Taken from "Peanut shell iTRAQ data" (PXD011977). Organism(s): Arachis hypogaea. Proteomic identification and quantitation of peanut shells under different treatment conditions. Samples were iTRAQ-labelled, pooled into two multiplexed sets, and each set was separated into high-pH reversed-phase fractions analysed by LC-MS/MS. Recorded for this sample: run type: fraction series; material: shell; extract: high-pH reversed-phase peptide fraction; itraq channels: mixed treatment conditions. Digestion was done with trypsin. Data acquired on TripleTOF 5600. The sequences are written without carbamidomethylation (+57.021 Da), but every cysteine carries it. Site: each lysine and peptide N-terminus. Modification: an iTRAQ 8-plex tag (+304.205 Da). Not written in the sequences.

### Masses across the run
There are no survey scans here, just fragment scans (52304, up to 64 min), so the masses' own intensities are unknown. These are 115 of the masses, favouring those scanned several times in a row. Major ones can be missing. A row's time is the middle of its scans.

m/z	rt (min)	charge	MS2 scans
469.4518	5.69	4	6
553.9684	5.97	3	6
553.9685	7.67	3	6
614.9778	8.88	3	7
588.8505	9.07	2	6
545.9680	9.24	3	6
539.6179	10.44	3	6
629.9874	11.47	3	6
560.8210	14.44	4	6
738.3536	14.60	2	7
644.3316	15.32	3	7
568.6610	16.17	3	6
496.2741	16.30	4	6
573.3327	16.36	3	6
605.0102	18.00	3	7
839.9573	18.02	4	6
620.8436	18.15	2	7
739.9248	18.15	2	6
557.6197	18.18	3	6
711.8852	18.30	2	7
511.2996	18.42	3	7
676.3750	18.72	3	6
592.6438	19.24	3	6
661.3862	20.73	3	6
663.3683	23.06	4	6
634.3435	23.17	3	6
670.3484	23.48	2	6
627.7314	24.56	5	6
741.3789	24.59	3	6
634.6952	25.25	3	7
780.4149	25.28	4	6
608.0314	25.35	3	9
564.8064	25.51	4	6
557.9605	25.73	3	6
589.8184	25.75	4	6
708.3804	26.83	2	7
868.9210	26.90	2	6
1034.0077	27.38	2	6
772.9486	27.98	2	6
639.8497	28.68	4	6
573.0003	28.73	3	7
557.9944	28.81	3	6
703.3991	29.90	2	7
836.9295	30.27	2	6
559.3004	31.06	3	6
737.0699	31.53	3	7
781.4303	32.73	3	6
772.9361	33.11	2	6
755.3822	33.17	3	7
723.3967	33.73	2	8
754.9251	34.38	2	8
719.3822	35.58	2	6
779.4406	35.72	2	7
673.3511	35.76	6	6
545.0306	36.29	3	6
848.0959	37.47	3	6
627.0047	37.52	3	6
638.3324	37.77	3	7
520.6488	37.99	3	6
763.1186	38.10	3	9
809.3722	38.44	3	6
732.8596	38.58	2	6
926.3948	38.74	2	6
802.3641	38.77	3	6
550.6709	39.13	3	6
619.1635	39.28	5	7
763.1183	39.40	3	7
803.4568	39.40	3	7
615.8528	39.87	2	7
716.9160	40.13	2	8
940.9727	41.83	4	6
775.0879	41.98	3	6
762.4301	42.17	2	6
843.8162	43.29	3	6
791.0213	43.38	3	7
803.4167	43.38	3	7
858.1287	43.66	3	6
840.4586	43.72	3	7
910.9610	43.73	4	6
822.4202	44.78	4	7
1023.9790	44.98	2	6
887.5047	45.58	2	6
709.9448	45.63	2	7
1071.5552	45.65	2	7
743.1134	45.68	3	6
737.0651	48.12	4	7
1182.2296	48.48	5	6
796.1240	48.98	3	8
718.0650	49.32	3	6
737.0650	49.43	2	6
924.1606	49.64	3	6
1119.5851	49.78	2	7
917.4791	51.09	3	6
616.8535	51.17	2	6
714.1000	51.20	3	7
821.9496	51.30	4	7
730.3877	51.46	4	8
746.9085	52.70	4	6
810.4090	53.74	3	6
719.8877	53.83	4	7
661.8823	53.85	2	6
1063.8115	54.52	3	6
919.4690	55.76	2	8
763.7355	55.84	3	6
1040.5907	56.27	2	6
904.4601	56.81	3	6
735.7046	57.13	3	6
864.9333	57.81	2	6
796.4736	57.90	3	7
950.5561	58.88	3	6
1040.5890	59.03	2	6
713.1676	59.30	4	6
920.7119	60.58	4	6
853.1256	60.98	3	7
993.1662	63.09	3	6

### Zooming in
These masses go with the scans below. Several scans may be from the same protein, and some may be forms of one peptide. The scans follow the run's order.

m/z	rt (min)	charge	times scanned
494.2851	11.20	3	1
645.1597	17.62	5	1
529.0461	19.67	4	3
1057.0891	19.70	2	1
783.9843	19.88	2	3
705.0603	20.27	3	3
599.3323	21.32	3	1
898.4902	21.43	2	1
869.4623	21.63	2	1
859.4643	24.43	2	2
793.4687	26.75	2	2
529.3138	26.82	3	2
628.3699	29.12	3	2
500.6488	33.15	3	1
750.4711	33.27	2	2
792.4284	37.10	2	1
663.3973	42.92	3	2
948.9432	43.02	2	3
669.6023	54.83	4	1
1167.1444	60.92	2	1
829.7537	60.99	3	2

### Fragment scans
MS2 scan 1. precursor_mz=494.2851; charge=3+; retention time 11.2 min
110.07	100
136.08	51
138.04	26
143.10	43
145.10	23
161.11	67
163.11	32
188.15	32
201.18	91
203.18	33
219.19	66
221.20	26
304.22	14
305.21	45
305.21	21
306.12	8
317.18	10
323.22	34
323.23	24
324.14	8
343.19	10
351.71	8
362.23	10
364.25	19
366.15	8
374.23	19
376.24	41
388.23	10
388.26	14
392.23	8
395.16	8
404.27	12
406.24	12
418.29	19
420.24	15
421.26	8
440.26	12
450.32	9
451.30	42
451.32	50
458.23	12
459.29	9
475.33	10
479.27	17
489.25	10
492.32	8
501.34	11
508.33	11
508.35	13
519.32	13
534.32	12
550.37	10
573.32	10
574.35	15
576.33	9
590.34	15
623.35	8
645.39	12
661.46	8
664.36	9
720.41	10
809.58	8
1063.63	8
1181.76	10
Putative peptide: GPNPLSCK, probability 0.40; alternatively SSGSRGHGK, probability 0.20; alternatively other, probability 0.40
Another sequence also explains some of the peaks.
From: UTP23 sensor motif region domain-containing protein (Ahy_A07g031605, A0A445C4J2), if the peptide is right
Interpreted peaks for the leading candidate: 362.23 b1; 406.24 y4^2+; 451.32 y1; 459.29 b2; 573.32 b3

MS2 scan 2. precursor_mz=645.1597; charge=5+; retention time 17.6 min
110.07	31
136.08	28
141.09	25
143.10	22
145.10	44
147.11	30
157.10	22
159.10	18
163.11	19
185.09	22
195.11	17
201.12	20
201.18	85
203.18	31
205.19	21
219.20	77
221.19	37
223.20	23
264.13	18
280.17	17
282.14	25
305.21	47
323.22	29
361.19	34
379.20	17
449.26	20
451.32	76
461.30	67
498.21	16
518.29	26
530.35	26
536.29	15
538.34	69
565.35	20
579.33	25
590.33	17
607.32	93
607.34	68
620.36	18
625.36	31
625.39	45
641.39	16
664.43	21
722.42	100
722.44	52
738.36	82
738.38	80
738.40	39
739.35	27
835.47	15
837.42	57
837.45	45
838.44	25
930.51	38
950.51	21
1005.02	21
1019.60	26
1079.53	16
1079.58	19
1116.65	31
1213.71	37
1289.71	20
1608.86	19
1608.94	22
Putative peptide: GSSAMVLEPKPSSEPPPSLPSSK, probability 0.99
From: 26S proteasome regulatory subunit 6B homolog (Ahy_A01g003134, A0A445ESM3)
Interpreted peaks: 449.26 b2; 451.32 y1; 518.29 b3-H2O; 538.34 y2; 607.34 b4; 625.39 y3; 722.44 y4; 738.38 b5; 837.45 b6; 950.51 b7; 1019.60 y7; 1079.58 b8; 1116.65 y8; 1213.71 y9; 1608.94 b10

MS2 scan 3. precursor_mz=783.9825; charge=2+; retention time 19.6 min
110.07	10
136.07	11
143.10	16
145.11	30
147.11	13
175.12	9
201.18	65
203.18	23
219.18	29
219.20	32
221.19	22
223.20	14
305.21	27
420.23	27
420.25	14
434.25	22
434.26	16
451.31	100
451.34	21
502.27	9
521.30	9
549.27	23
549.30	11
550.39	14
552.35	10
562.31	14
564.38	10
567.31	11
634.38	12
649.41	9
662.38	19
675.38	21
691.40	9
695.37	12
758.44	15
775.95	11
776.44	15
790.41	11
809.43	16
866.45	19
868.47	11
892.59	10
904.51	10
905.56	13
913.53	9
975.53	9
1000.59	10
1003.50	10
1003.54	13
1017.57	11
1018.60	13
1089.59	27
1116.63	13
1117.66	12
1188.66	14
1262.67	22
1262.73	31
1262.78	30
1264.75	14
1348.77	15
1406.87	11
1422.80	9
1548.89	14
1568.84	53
Putative peptide: EQLTQLVK, probability 0.99
From: Aminotransferase class I/classII large domain-containing protein (Ahy_A02g005786, A0A445E7W0)
Interpreted peaks: 305.21 cleaved tag; 434.26 b1; 451.31 y1; 550.39 y2; 562.31 b2; 758.44 b4-H2O; 776.44 b4; 892.59 y5; 904.51 b5

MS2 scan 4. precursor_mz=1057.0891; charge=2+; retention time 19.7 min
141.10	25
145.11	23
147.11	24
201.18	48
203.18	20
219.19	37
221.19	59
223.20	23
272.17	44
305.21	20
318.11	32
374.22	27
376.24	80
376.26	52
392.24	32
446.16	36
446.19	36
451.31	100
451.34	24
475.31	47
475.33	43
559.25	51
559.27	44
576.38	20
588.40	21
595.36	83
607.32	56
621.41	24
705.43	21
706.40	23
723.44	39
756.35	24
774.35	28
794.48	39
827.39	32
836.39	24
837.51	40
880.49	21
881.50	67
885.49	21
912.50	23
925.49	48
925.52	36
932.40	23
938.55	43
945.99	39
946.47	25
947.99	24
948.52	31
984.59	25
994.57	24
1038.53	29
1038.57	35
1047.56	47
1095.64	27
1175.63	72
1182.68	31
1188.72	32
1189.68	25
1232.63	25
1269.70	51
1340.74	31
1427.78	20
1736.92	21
Putative peptide: AVTFSDLHTESGLK, probability 0.99
From: Translation elongation factor EF1B beta/delta subunit guanine nucleotide exchange domain-containing protein (Ahy_B03g068326, A0A445A9D0)
Interpreted peaks: 451.31 y1; 576.38 b3; 621.41 y3; 705.43 b4-H2O; 723.44 b4; 837.51 y5; 925.49 b6; 938.55 y6; 1038.57 b7; 1175.63 b8

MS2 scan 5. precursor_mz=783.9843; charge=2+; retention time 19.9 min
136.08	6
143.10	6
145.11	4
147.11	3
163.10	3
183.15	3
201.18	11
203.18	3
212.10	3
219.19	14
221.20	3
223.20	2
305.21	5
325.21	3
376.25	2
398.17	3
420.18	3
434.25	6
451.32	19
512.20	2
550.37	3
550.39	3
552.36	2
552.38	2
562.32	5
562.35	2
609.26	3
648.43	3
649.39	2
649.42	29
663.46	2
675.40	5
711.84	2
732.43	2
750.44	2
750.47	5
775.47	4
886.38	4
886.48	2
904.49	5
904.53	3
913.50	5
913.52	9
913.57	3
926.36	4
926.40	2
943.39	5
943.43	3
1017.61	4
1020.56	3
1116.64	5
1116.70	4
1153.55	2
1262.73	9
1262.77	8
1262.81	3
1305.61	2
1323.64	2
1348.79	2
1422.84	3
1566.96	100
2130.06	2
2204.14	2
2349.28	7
Same precursor as scan 3 and at about the same time. Recurring here: scan 3's b1, b2, b5, y1 and y2.
Putative peptide: EQLTQLVK, probability 0.99
From: Aminotransferase class I/classII large domain-containing protein (Ahy_A02g005786, A0A445E7W0)
Interpreted peaks: 305.21 cleaved tag; 434.25 b1; 451.32 y1; 550.39 y2; 562.32 b2; 663.46 y3; 675.40 b3; 775.47 precursor-NH3^2+; 886.48 b5-H2O; 904.49 b5; 1116.64 b7; 1116.70 y7-NH3; 1566.96 precursor

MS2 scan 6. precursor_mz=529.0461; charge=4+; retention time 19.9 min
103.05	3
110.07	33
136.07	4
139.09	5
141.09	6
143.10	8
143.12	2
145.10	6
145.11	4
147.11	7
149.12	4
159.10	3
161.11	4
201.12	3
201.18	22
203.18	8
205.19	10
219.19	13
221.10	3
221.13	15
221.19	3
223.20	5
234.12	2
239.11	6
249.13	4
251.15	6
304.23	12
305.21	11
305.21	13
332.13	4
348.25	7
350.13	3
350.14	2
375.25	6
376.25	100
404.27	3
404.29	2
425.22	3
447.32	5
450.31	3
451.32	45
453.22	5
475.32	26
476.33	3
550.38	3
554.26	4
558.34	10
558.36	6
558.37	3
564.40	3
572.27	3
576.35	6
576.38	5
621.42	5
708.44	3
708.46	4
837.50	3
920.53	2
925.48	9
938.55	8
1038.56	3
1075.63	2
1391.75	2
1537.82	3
The same neutral mass as scan 4, in a different charge state and at about the same time. Shared peaks include scan 4's b6, b7, y1, y3, y5 and y6.
Putative peptide: AVTFSDLHTESGLK, probability 0.99
From: Translation elongation factor EF1B beta/delta subunit guanine nucleotide exchange domain-containing protein (Ahy_B03g068326, A0A445A9D0)
Interpreted peaks: 110.07 imm H; 201.12 internal VT; 239.11 internal HT; 251.15 internal LH; 305.21 cleaved tag; 348.25 a1; 350.13 internal FSD; 376.25 b1; 447.32 a2; 451.32 y1; 475.32 b2; 558.36 b3-H2O; 564.40 y2; 621.42 y3; 708.46 y4; 837.50 y5; 920.53 y6-H2O; 925.48 b6; 938.55 y6; 1038.56 b7; 1075.63 y7; 1537.82 y11

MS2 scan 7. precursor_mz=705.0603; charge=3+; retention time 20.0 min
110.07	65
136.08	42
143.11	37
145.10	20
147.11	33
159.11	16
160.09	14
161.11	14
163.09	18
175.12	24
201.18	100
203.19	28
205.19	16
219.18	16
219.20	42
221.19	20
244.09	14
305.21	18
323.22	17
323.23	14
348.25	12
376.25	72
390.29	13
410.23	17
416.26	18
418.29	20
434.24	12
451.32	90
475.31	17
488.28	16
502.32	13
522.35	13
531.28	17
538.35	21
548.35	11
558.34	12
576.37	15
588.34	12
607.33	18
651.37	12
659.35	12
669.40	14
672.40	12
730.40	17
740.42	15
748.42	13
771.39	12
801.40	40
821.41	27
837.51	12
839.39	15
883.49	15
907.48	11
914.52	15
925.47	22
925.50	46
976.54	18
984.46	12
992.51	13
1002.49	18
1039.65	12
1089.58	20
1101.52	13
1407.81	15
The same neutral mass as scan 6, at another charge and at about the same time. The peaks in common include scan 6's b1, b2, b6, y1 and y5.
Putative peptide: AVTFSDLHTESGLK, probability 0.90
From: Translation elongation factor EF1B beta/delta subunit guanine nucleotide exchange domain-containing protein (Ahy_B03g068326, A0A445A9D0)
Interpreted peaks: 110.07 imm H; 348.25 a1; 376.25 b1; 451.32 y1; 475.31 b2; 576.37 b3; 837.51 y5; 907.48 b6-H2O; 925.50 b6

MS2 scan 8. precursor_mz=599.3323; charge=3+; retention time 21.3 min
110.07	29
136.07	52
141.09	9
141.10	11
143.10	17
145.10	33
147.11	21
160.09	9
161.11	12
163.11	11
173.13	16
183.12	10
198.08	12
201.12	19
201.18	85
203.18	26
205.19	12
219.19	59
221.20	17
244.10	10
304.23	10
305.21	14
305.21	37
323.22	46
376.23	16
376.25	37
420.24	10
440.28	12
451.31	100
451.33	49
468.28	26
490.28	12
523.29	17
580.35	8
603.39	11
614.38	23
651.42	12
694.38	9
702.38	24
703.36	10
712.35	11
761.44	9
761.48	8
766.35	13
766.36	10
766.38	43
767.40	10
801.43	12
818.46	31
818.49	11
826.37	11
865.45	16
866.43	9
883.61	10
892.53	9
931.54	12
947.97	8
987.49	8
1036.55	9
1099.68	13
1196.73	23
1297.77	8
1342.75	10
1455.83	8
Putative peptide: AM(ox)QDVIGFYK, probability 0.99
From: Aminotransferase class I/classII large domain-containing protein (Ahy_A02g005786, A0A445E7W0)
Interpreted peaks: 136.07 imm Y; 305.21 cleaved tag; 376.25 b1; 451.31 y1; 523.29 b2; 614.38 y2; 761.44 y3; 766.36 b4; 801.43 y4-NH3; 818.46 y4; 865.45 b5; 931.54 y5

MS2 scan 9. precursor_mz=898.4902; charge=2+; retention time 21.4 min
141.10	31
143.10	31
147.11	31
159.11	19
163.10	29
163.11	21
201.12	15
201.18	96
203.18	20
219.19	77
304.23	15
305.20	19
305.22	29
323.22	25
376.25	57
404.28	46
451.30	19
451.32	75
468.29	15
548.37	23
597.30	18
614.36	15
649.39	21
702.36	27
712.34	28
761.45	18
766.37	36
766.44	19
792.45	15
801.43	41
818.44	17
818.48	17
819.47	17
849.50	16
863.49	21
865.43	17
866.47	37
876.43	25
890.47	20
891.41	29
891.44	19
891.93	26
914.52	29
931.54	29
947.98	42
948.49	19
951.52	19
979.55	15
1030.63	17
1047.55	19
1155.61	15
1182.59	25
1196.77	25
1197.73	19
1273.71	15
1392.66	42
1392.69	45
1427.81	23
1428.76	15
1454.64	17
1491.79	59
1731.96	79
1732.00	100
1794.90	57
Same neutral mass as scan 8, in a different charge state and at about the same time. Recurring here: scan 8's b1, b4, b5, y1, y3, y4 and y5.
Putative peptide: AM(ox)QDVIGFYK, probability 0.99
From: Aminotransferase class I/classII large domain-containing protein (Ahy_A02g005786, A0A445E7W0)
Interpreted peaks: 376.25 b1; 451.32 y1; 702.36 y9-NH3^2+; 761.45 y3; 766.37 b4; 801.43 y4-NH3; 818.48 y4; 819.47 y4 13C; 865.43 b5; 914.52 y5-NH3; 931.54 y5; 1030.63 y6; 1182.59 b8; 1273.71 y8

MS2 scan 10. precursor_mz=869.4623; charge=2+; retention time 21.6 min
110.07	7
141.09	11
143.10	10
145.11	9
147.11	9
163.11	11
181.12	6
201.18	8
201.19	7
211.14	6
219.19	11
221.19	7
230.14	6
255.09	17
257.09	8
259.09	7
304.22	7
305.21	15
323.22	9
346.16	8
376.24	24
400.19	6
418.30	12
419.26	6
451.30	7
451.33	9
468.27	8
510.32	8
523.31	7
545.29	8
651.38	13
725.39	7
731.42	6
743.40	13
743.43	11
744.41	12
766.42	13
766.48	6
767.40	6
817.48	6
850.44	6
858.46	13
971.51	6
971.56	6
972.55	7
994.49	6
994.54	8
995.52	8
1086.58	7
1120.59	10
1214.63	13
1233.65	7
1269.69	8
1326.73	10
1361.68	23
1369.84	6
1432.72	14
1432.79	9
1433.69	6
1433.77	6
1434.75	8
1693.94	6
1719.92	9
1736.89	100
Putative peptide: none found

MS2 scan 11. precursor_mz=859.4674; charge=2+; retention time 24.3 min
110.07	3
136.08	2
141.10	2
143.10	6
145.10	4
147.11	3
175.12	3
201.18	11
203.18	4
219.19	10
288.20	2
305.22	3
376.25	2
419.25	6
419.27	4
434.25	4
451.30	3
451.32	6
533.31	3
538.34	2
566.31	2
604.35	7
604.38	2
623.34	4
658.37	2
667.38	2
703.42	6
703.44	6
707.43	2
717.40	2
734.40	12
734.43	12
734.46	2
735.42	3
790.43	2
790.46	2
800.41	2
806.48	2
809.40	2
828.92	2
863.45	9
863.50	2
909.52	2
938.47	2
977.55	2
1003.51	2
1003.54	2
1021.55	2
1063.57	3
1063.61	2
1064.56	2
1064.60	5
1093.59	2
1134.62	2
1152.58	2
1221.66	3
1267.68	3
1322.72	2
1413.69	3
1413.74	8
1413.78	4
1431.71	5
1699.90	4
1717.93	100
Putative peptide: NFGWELSEK, probability 0.90
From: Glutathione reductase (Ahy_B09g098364, A0A444XR59)
Interpreted peaks: 305.22 cleaved tag; 451.32 y1; 538.34 a2; 909.52 y5; 938.47 b5; 1134.62 y7-H2O

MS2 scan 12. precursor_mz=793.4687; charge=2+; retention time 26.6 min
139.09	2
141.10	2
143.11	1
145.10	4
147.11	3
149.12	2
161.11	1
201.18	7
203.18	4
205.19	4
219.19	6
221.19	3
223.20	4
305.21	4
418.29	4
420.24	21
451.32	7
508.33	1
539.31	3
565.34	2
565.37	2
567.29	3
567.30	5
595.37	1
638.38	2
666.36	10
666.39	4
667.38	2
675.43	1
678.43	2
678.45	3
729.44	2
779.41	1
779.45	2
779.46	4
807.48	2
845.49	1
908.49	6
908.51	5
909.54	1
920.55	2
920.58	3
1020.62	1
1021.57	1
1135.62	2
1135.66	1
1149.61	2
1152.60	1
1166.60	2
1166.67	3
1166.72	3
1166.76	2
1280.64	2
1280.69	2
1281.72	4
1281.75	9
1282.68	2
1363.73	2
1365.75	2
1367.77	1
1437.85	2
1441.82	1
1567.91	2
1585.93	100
Putative peptide: DFVLELNK, probability 0.99
From: caffeoyl-CoA O-methyltransferase (Ahy_B10g102043, A0A444X1A7)
Interpreted peaks: 420.24 b1; 451.32 y1; 539.31 a2; 565.37 y2; 567.30 b2; 638.38 a3; 666.39 b3; 678.45 y3; 779.46 b4; 807.48 y4; 908.51 b5; 920.58 y5; 1021.57 b6; 1135.62 b7; 1166.72 y7

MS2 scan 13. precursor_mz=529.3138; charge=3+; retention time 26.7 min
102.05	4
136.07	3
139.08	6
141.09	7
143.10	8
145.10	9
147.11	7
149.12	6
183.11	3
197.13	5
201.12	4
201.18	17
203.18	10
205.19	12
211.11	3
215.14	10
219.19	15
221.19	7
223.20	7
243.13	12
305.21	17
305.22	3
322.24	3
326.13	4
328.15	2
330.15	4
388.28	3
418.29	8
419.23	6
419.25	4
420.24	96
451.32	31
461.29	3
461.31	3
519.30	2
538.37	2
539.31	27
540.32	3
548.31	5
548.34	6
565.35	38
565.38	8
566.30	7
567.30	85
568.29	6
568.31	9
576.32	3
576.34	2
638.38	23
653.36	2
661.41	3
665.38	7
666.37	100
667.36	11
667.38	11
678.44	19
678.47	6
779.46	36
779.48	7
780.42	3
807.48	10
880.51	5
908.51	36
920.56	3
Same neutral mass as scan 12, in a different charge state and at about the same time. The peaks in common include that scan's b1, b2, b3, b4, b5, y1, y3 and y4.
Putative peptide: DFVLELNK, probability 0.99
From: caffeoyl-CoA O-methyltransferase (Ahy_B10g102043, A0A444X1A7)
Interpreted peaks: 102.05 imm E; 215.14 internal LE-CO; 243.13 internal LE; 420.24 b1; 451.32 y1; 539.31 a2; 548.34 y2-NH3; 565.35 y2; 567.30 b2; 638.38 a3; 661.41 y3-NH3; 666.37 b3; 678.44 y3; 779.46 b4; 807.48 y4; 908.51 b5; 920.56 y5

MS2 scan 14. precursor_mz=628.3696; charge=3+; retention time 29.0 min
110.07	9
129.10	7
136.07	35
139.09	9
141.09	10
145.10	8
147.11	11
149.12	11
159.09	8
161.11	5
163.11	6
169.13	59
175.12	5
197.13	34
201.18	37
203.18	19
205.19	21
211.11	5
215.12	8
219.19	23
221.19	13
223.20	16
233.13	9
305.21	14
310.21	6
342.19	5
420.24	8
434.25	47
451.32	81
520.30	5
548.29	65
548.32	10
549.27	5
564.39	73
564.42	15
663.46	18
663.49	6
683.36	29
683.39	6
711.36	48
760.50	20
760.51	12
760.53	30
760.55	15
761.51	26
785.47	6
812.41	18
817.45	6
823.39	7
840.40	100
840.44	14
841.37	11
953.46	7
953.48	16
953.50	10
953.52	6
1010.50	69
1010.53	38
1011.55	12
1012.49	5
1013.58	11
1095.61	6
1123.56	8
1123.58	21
Putative peptide: ENYELGLPVIK, probability 0.99
From: caffeoyl-CoA O-methyltransferase (Ahy_B10g102043, A0A444X1A7)
Interpreted peaks: 136.07 imm Y; 169.13 internal PV-CO; 197.13 internal PV; 305.21 cleaved tag; 434.25 b1; 451.32 y1; 520.30 a2; 548.29 b2; 564.39 y2; 663.46 y3; 683.36 a3; 711.36 b3; 760.53 y4; 840.40 b4; 953.48 b5; 1010.50 b6; 1123.58 b7

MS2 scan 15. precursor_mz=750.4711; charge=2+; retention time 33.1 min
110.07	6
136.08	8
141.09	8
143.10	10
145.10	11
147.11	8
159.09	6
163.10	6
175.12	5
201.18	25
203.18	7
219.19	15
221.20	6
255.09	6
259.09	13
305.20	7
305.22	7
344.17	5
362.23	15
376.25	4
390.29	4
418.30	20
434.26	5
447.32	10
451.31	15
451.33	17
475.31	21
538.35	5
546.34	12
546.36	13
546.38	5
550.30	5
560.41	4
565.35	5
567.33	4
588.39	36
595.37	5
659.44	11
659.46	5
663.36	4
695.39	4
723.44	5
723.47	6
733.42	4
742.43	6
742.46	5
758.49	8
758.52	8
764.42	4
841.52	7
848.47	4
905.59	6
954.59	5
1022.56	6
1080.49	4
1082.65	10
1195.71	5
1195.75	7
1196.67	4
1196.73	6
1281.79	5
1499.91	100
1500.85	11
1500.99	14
Putative peptide: LQIVFGSK, probability 0.99
From: Aminotransferase class I/classII large domain-containing protein (Ahy_A02g005786, A0A445E7W0)
Interpreted peaks: 390.29 a1; 418.30 b1; 451.33 y1; 538.35 y2; 546.36 b2; 595.37 y3; 659.44 b3; 742.43 y4; 758.52 b4; 841.52 y5; 905.59 b5; 954.59 y6; 1082.65 y7

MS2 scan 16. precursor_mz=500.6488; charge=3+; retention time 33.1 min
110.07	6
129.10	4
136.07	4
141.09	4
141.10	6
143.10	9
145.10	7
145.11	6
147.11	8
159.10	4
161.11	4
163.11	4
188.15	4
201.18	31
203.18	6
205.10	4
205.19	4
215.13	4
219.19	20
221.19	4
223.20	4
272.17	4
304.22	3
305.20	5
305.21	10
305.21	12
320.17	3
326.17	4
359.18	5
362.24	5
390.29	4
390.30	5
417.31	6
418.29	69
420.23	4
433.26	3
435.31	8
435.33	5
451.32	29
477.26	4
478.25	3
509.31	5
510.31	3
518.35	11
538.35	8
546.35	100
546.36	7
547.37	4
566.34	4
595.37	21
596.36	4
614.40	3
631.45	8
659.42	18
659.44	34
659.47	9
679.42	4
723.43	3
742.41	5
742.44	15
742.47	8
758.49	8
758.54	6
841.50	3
The same neutral mass as scan 15, at another charge and at about the same time. Shared peaks include that scan's b1, b2, b3, y1, y2, y3, y4 and y5.
Putative peptide: LQIVFGSK, probability 0.99
From: Aminotransferase class I/classII large domain-containing protein (Ahy_A02g005786, A0A445E7W0)
Interpreted peaks: 305.21 cleaved tag; 390.30 a1; 418.29 b1; 451.32 y1; 518.35 a2; 538.35 y2; 546.36 b2; 595.37 y3; 631.45 a3; 659.44 b3; 742.44 y4; 841.50 y5

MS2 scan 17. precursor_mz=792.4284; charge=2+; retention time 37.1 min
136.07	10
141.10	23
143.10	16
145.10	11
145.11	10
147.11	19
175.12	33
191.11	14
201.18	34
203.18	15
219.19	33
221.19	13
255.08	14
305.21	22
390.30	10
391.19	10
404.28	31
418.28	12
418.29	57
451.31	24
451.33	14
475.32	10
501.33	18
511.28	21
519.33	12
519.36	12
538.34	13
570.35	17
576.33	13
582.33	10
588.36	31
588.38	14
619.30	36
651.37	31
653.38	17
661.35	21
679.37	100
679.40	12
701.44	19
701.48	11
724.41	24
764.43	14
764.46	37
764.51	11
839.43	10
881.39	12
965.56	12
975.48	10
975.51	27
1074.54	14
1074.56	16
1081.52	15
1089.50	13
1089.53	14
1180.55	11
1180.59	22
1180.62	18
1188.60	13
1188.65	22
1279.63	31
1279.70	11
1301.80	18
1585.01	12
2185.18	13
Putative peptide: VVSIFDVETDR, probability 0.90
From: LisH domain-containing protein (Ahy_A08g037792, A0A445BRT4)
Interpreted peaks: 175.12 y1; 391.19 y3; 404.28 b1; 619.30 y5; 881.39 y7; 965.56 b6; 1081.52 y9; 1180.59 y10

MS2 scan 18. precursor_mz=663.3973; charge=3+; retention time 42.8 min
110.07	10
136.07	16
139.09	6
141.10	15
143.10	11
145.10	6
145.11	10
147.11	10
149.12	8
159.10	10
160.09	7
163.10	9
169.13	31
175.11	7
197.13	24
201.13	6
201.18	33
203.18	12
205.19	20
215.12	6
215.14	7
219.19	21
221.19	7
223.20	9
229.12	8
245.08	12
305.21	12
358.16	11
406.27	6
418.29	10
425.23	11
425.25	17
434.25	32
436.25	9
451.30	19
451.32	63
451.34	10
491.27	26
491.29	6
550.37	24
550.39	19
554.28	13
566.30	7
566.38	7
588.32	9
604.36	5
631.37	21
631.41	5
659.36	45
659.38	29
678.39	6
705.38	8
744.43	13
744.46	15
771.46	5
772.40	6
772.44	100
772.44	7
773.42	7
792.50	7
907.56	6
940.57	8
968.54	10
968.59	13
Putative peptide: EGPALPVLDELVK, probability 0.99
From: caffeoyl-CoA O-methyltransferase (Ahy_B10g102043, A0A444X1A7)
Interpreted peaks: 406.27 a1; 434.25 b1; 451.32 y1; 491.27 b2; 550.39 y2; 588.32 b3; 631.37 a4; 659.36 b4; 772.44 b5; 792.50 y4; 940.57 a7; 968.59 b7

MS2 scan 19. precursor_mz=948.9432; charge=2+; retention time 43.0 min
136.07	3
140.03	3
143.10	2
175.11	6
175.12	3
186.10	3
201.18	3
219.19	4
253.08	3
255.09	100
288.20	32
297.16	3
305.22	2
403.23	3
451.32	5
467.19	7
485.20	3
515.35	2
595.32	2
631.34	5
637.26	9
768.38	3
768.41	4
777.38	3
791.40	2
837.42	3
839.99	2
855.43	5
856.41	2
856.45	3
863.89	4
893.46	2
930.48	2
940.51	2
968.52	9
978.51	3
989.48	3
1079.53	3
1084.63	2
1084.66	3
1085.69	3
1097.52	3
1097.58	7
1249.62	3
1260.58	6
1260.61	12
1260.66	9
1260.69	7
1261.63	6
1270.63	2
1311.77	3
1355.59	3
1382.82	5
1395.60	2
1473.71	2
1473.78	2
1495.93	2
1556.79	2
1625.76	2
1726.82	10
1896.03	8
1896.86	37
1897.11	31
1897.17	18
Putative peptide: no reliable match

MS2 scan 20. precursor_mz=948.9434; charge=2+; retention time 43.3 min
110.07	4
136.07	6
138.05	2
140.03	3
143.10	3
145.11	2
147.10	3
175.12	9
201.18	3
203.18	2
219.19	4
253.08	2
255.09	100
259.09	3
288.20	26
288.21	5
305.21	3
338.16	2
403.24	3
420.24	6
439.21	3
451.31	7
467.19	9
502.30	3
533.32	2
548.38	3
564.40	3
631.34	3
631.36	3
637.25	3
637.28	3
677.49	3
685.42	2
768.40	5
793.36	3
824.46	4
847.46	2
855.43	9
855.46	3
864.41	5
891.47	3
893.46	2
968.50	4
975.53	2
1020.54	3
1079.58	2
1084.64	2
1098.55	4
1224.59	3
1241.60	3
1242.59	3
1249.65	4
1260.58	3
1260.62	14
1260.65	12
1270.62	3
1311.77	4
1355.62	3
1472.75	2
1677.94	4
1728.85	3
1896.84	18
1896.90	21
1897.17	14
Putative peptide: DPNYVDEEEDVLR, probability 0.35; alternatively other, probability 0.65
From: Uncharacterized protein (Ahy_B06g082919, A0A444YP80), if the peptide is right
Interpreted peaks: 136.07 imm Y; 175.12 y1; 288.20 y2; 305.21 cleaved tag; 420.24 b1; 502.30 y4; 631.34 b3; 893.46 b5; 1896.90 precursor

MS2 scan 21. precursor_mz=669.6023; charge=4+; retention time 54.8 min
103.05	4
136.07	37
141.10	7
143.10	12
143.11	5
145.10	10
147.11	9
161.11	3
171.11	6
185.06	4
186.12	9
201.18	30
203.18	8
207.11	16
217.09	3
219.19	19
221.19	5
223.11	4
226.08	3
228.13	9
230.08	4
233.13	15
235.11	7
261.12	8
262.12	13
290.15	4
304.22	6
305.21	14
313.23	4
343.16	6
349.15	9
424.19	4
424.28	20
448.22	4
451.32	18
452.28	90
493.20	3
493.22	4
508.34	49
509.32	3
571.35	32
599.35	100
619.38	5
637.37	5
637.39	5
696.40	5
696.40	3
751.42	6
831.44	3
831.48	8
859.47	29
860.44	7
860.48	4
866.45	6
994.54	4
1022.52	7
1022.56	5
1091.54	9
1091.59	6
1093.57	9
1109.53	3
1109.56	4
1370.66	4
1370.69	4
Putative peptide: FFPYYSFNVLGGLDNEGK, probability 0.99
From: Proteasome subunit beta (Ahy_A02g006243, A0A445E9A2)
Interpreted peaks: 136.07 imm Y; 171.11 internal LG; 207.11 internal SF-CO; 217.09 internal SF-H2O; 228.13 internal LGG; 230.08 internal DN; 233.13 internal PY-CO; 235.11 internal SF; 261.12 internal PY; 343.16 internal LDN; 349.15 internal SFN; 424.19 internal PYY; 424.28 a1; 451.32 y1; 452.28 b1; 508.34 y2; 571.35 a2; 599.35 b2; 619.38 y3-H2O; 637.39 y3; 696.40 b3; 751.42 y4; 859.47 b4; 866.45 y5; 1022.52 b5; 1091.54 b6-H2O; 1093.57 y8; 1109.56 b6; 1370.69 b8

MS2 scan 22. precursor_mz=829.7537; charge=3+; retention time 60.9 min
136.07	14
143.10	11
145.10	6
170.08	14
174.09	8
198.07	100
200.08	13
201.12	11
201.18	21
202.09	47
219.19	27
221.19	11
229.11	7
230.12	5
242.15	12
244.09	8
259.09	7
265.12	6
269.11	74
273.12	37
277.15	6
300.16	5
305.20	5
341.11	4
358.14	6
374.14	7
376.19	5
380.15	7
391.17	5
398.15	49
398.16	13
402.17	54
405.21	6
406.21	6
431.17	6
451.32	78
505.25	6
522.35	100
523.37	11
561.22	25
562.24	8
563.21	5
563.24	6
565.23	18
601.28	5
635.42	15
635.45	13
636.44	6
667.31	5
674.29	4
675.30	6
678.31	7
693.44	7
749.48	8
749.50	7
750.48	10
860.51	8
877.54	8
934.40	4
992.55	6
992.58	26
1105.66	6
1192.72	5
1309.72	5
Putative peptide: no confident match

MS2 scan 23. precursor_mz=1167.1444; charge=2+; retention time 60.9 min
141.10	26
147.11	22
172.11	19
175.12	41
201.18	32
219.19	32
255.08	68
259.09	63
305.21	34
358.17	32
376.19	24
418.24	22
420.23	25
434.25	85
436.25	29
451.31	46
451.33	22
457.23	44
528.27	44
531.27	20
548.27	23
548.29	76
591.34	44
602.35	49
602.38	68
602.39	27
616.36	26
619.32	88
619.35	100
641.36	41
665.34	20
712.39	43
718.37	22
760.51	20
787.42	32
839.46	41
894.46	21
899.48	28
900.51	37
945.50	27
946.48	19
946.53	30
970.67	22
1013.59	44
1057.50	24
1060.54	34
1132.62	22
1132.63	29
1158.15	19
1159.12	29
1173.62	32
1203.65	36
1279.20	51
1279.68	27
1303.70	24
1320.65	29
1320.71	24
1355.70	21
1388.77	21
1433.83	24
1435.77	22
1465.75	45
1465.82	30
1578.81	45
Putative peptide: ENAPAIIFIDEVDAIATAR, probability 0.90
From: 26S proteasome regulatory subunit 6B homolog (Ahy_A01g003134, A0A445ESM3)
Interpreted peaks: 175.12 y1; 305.21 cleaved tag; 376.19 internal FID; 418.24 y4; 434.25 b1; 457.23 internal IDEV; 531.27 b2-NH3; 548.29 b2; 591.34 a3; 602.35 y6; 619.32 b3; 787.42 b5; 900.51 b6; 945.50 y9; 1013.59 b7; 1060.54 y10; 1158.15 precursor-H2O^2+; 1173.62 y11; 1388.77 b10

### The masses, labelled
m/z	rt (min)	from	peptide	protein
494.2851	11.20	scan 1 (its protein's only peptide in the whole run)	GPNPLSCK (only a guess)	UTP23 sensor motif region domain-containing protein (A0A445C4J2), if the peptide is right (rests on one peptide)
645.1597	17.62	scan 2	GSSAMVLEPKPSSEPPPSLPSSK	26S proteasome regulatory subunit 6B homolog (A0A445ESM3)
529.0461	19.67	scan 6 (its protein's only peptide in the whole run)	AVTFSDLHTESGLK	Translation elongation factor EF1B beta/delta subunit guanine nucleotide exchange domain-containing protein (A0A445A9D0) (rests on one peptide)
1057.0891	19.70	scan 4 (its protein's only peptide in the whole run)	AVTFSDLHTESGLK	Translation elongation factor EF1B beta/delta subunit guanine nucleotide exchange domain-containing protein (A0A445A9D0) (rests on one peptide)
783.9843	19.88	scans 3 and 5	EQLTQLVK	Aminotransferase class I/classII large domain-containing protein (A0A445E7W0)
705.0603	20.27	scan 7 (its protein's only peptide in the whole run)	AVTFSDLHTESGLK	Translation elongation factor EF1B beta/delta subunit guanine nucleotide exchange domain-containing protein (A0A445A9D0) (rests on one peptide)
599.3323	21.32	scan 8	AM(ox)QDVIGFYK	Aminotransferase class I/classII large domain-containing protein (A0A445E7W0)
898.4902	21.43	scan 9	AM(ox)QDVIGFYK	Aminotransferase class I/classII large domain-containing protein (A0A445E7W0)
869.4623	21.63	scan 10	unlabelled	-
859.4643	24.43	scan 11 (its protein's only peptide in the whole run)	NFGWELSEK	Glutathione reductase (A0A444XR59) (rests on one peptide)
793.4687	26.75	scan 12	DFVLELNK	caffeoyl-CoA O-methyltransferase (A0A444X1A7)
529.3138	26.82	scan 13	DFVLELNK	caffeoyl-CoA O-methyltransferase (A0A444X1A7)
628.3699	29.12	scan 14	ENYELGLPVIK	caffeoyl-CoA O-methyltransferase (A0A444X1A7)
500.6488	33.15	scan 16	LQIVFGSK	Aminotransferase class I/classII large domain-containing protein (A0A445E7W0)
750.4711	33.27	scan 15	LQIVFGSK	Aminotransferase class I/classII large domain-containing protein (A0A445E7W0)
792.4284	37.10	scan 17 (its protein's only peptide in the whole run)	VVSIFDVETDR	LisH domain-containing protein (A0A445BRT4) (rests on one peptide)
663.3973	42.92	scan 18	EGPALPVLDELVK	caffeoyl-CoA O-methyltransferase (A0A444X1A7)
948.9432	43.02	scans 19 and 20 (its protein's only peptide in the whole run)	DPNYVDEEEDVLR (only a guess)	Uncharacterized protein (A0A444YP80), if the peptide is right (rests on one peptide)
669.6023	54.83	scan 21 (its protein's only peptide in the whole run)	FFPYYSFNVLGGLDNEGK	Proteasome subunit beta (A0A445E9A2) (rests on one peptide)
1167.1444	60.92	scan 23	ENAPAIIFIDEVDAIATAR	26S proteasome regulatory subunit 6B homolog (A0A445ESM3)
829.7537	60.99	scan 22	unlabelled	-

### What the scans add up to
- Scans 2 and 23: 2 peptides of 26S proteasome regulatory subunit 6B homolog (Ahy_A01g003134, A0A445ESM3). These scans cover residues 2-24 and 260-278 of its 422 residues.
- Scans 3, 5, 8, 9, 15 and 16: 3 peptides of Aminotransferase class I/classII large domain-containing protein (Ahy_A02g005786, A0A445E7W0). These scans cover residues 359-366, 442-449 and 554-563 of its 656 residues.
- Scans 12, 13, 14 and 18: 3 peptides of caffeoyl-CoA O-methyltransferase (Ahy_B10g102043, A0A444X1A7). These scans cover residues 116-126, 138-150 and 215-222 of its 248 residues.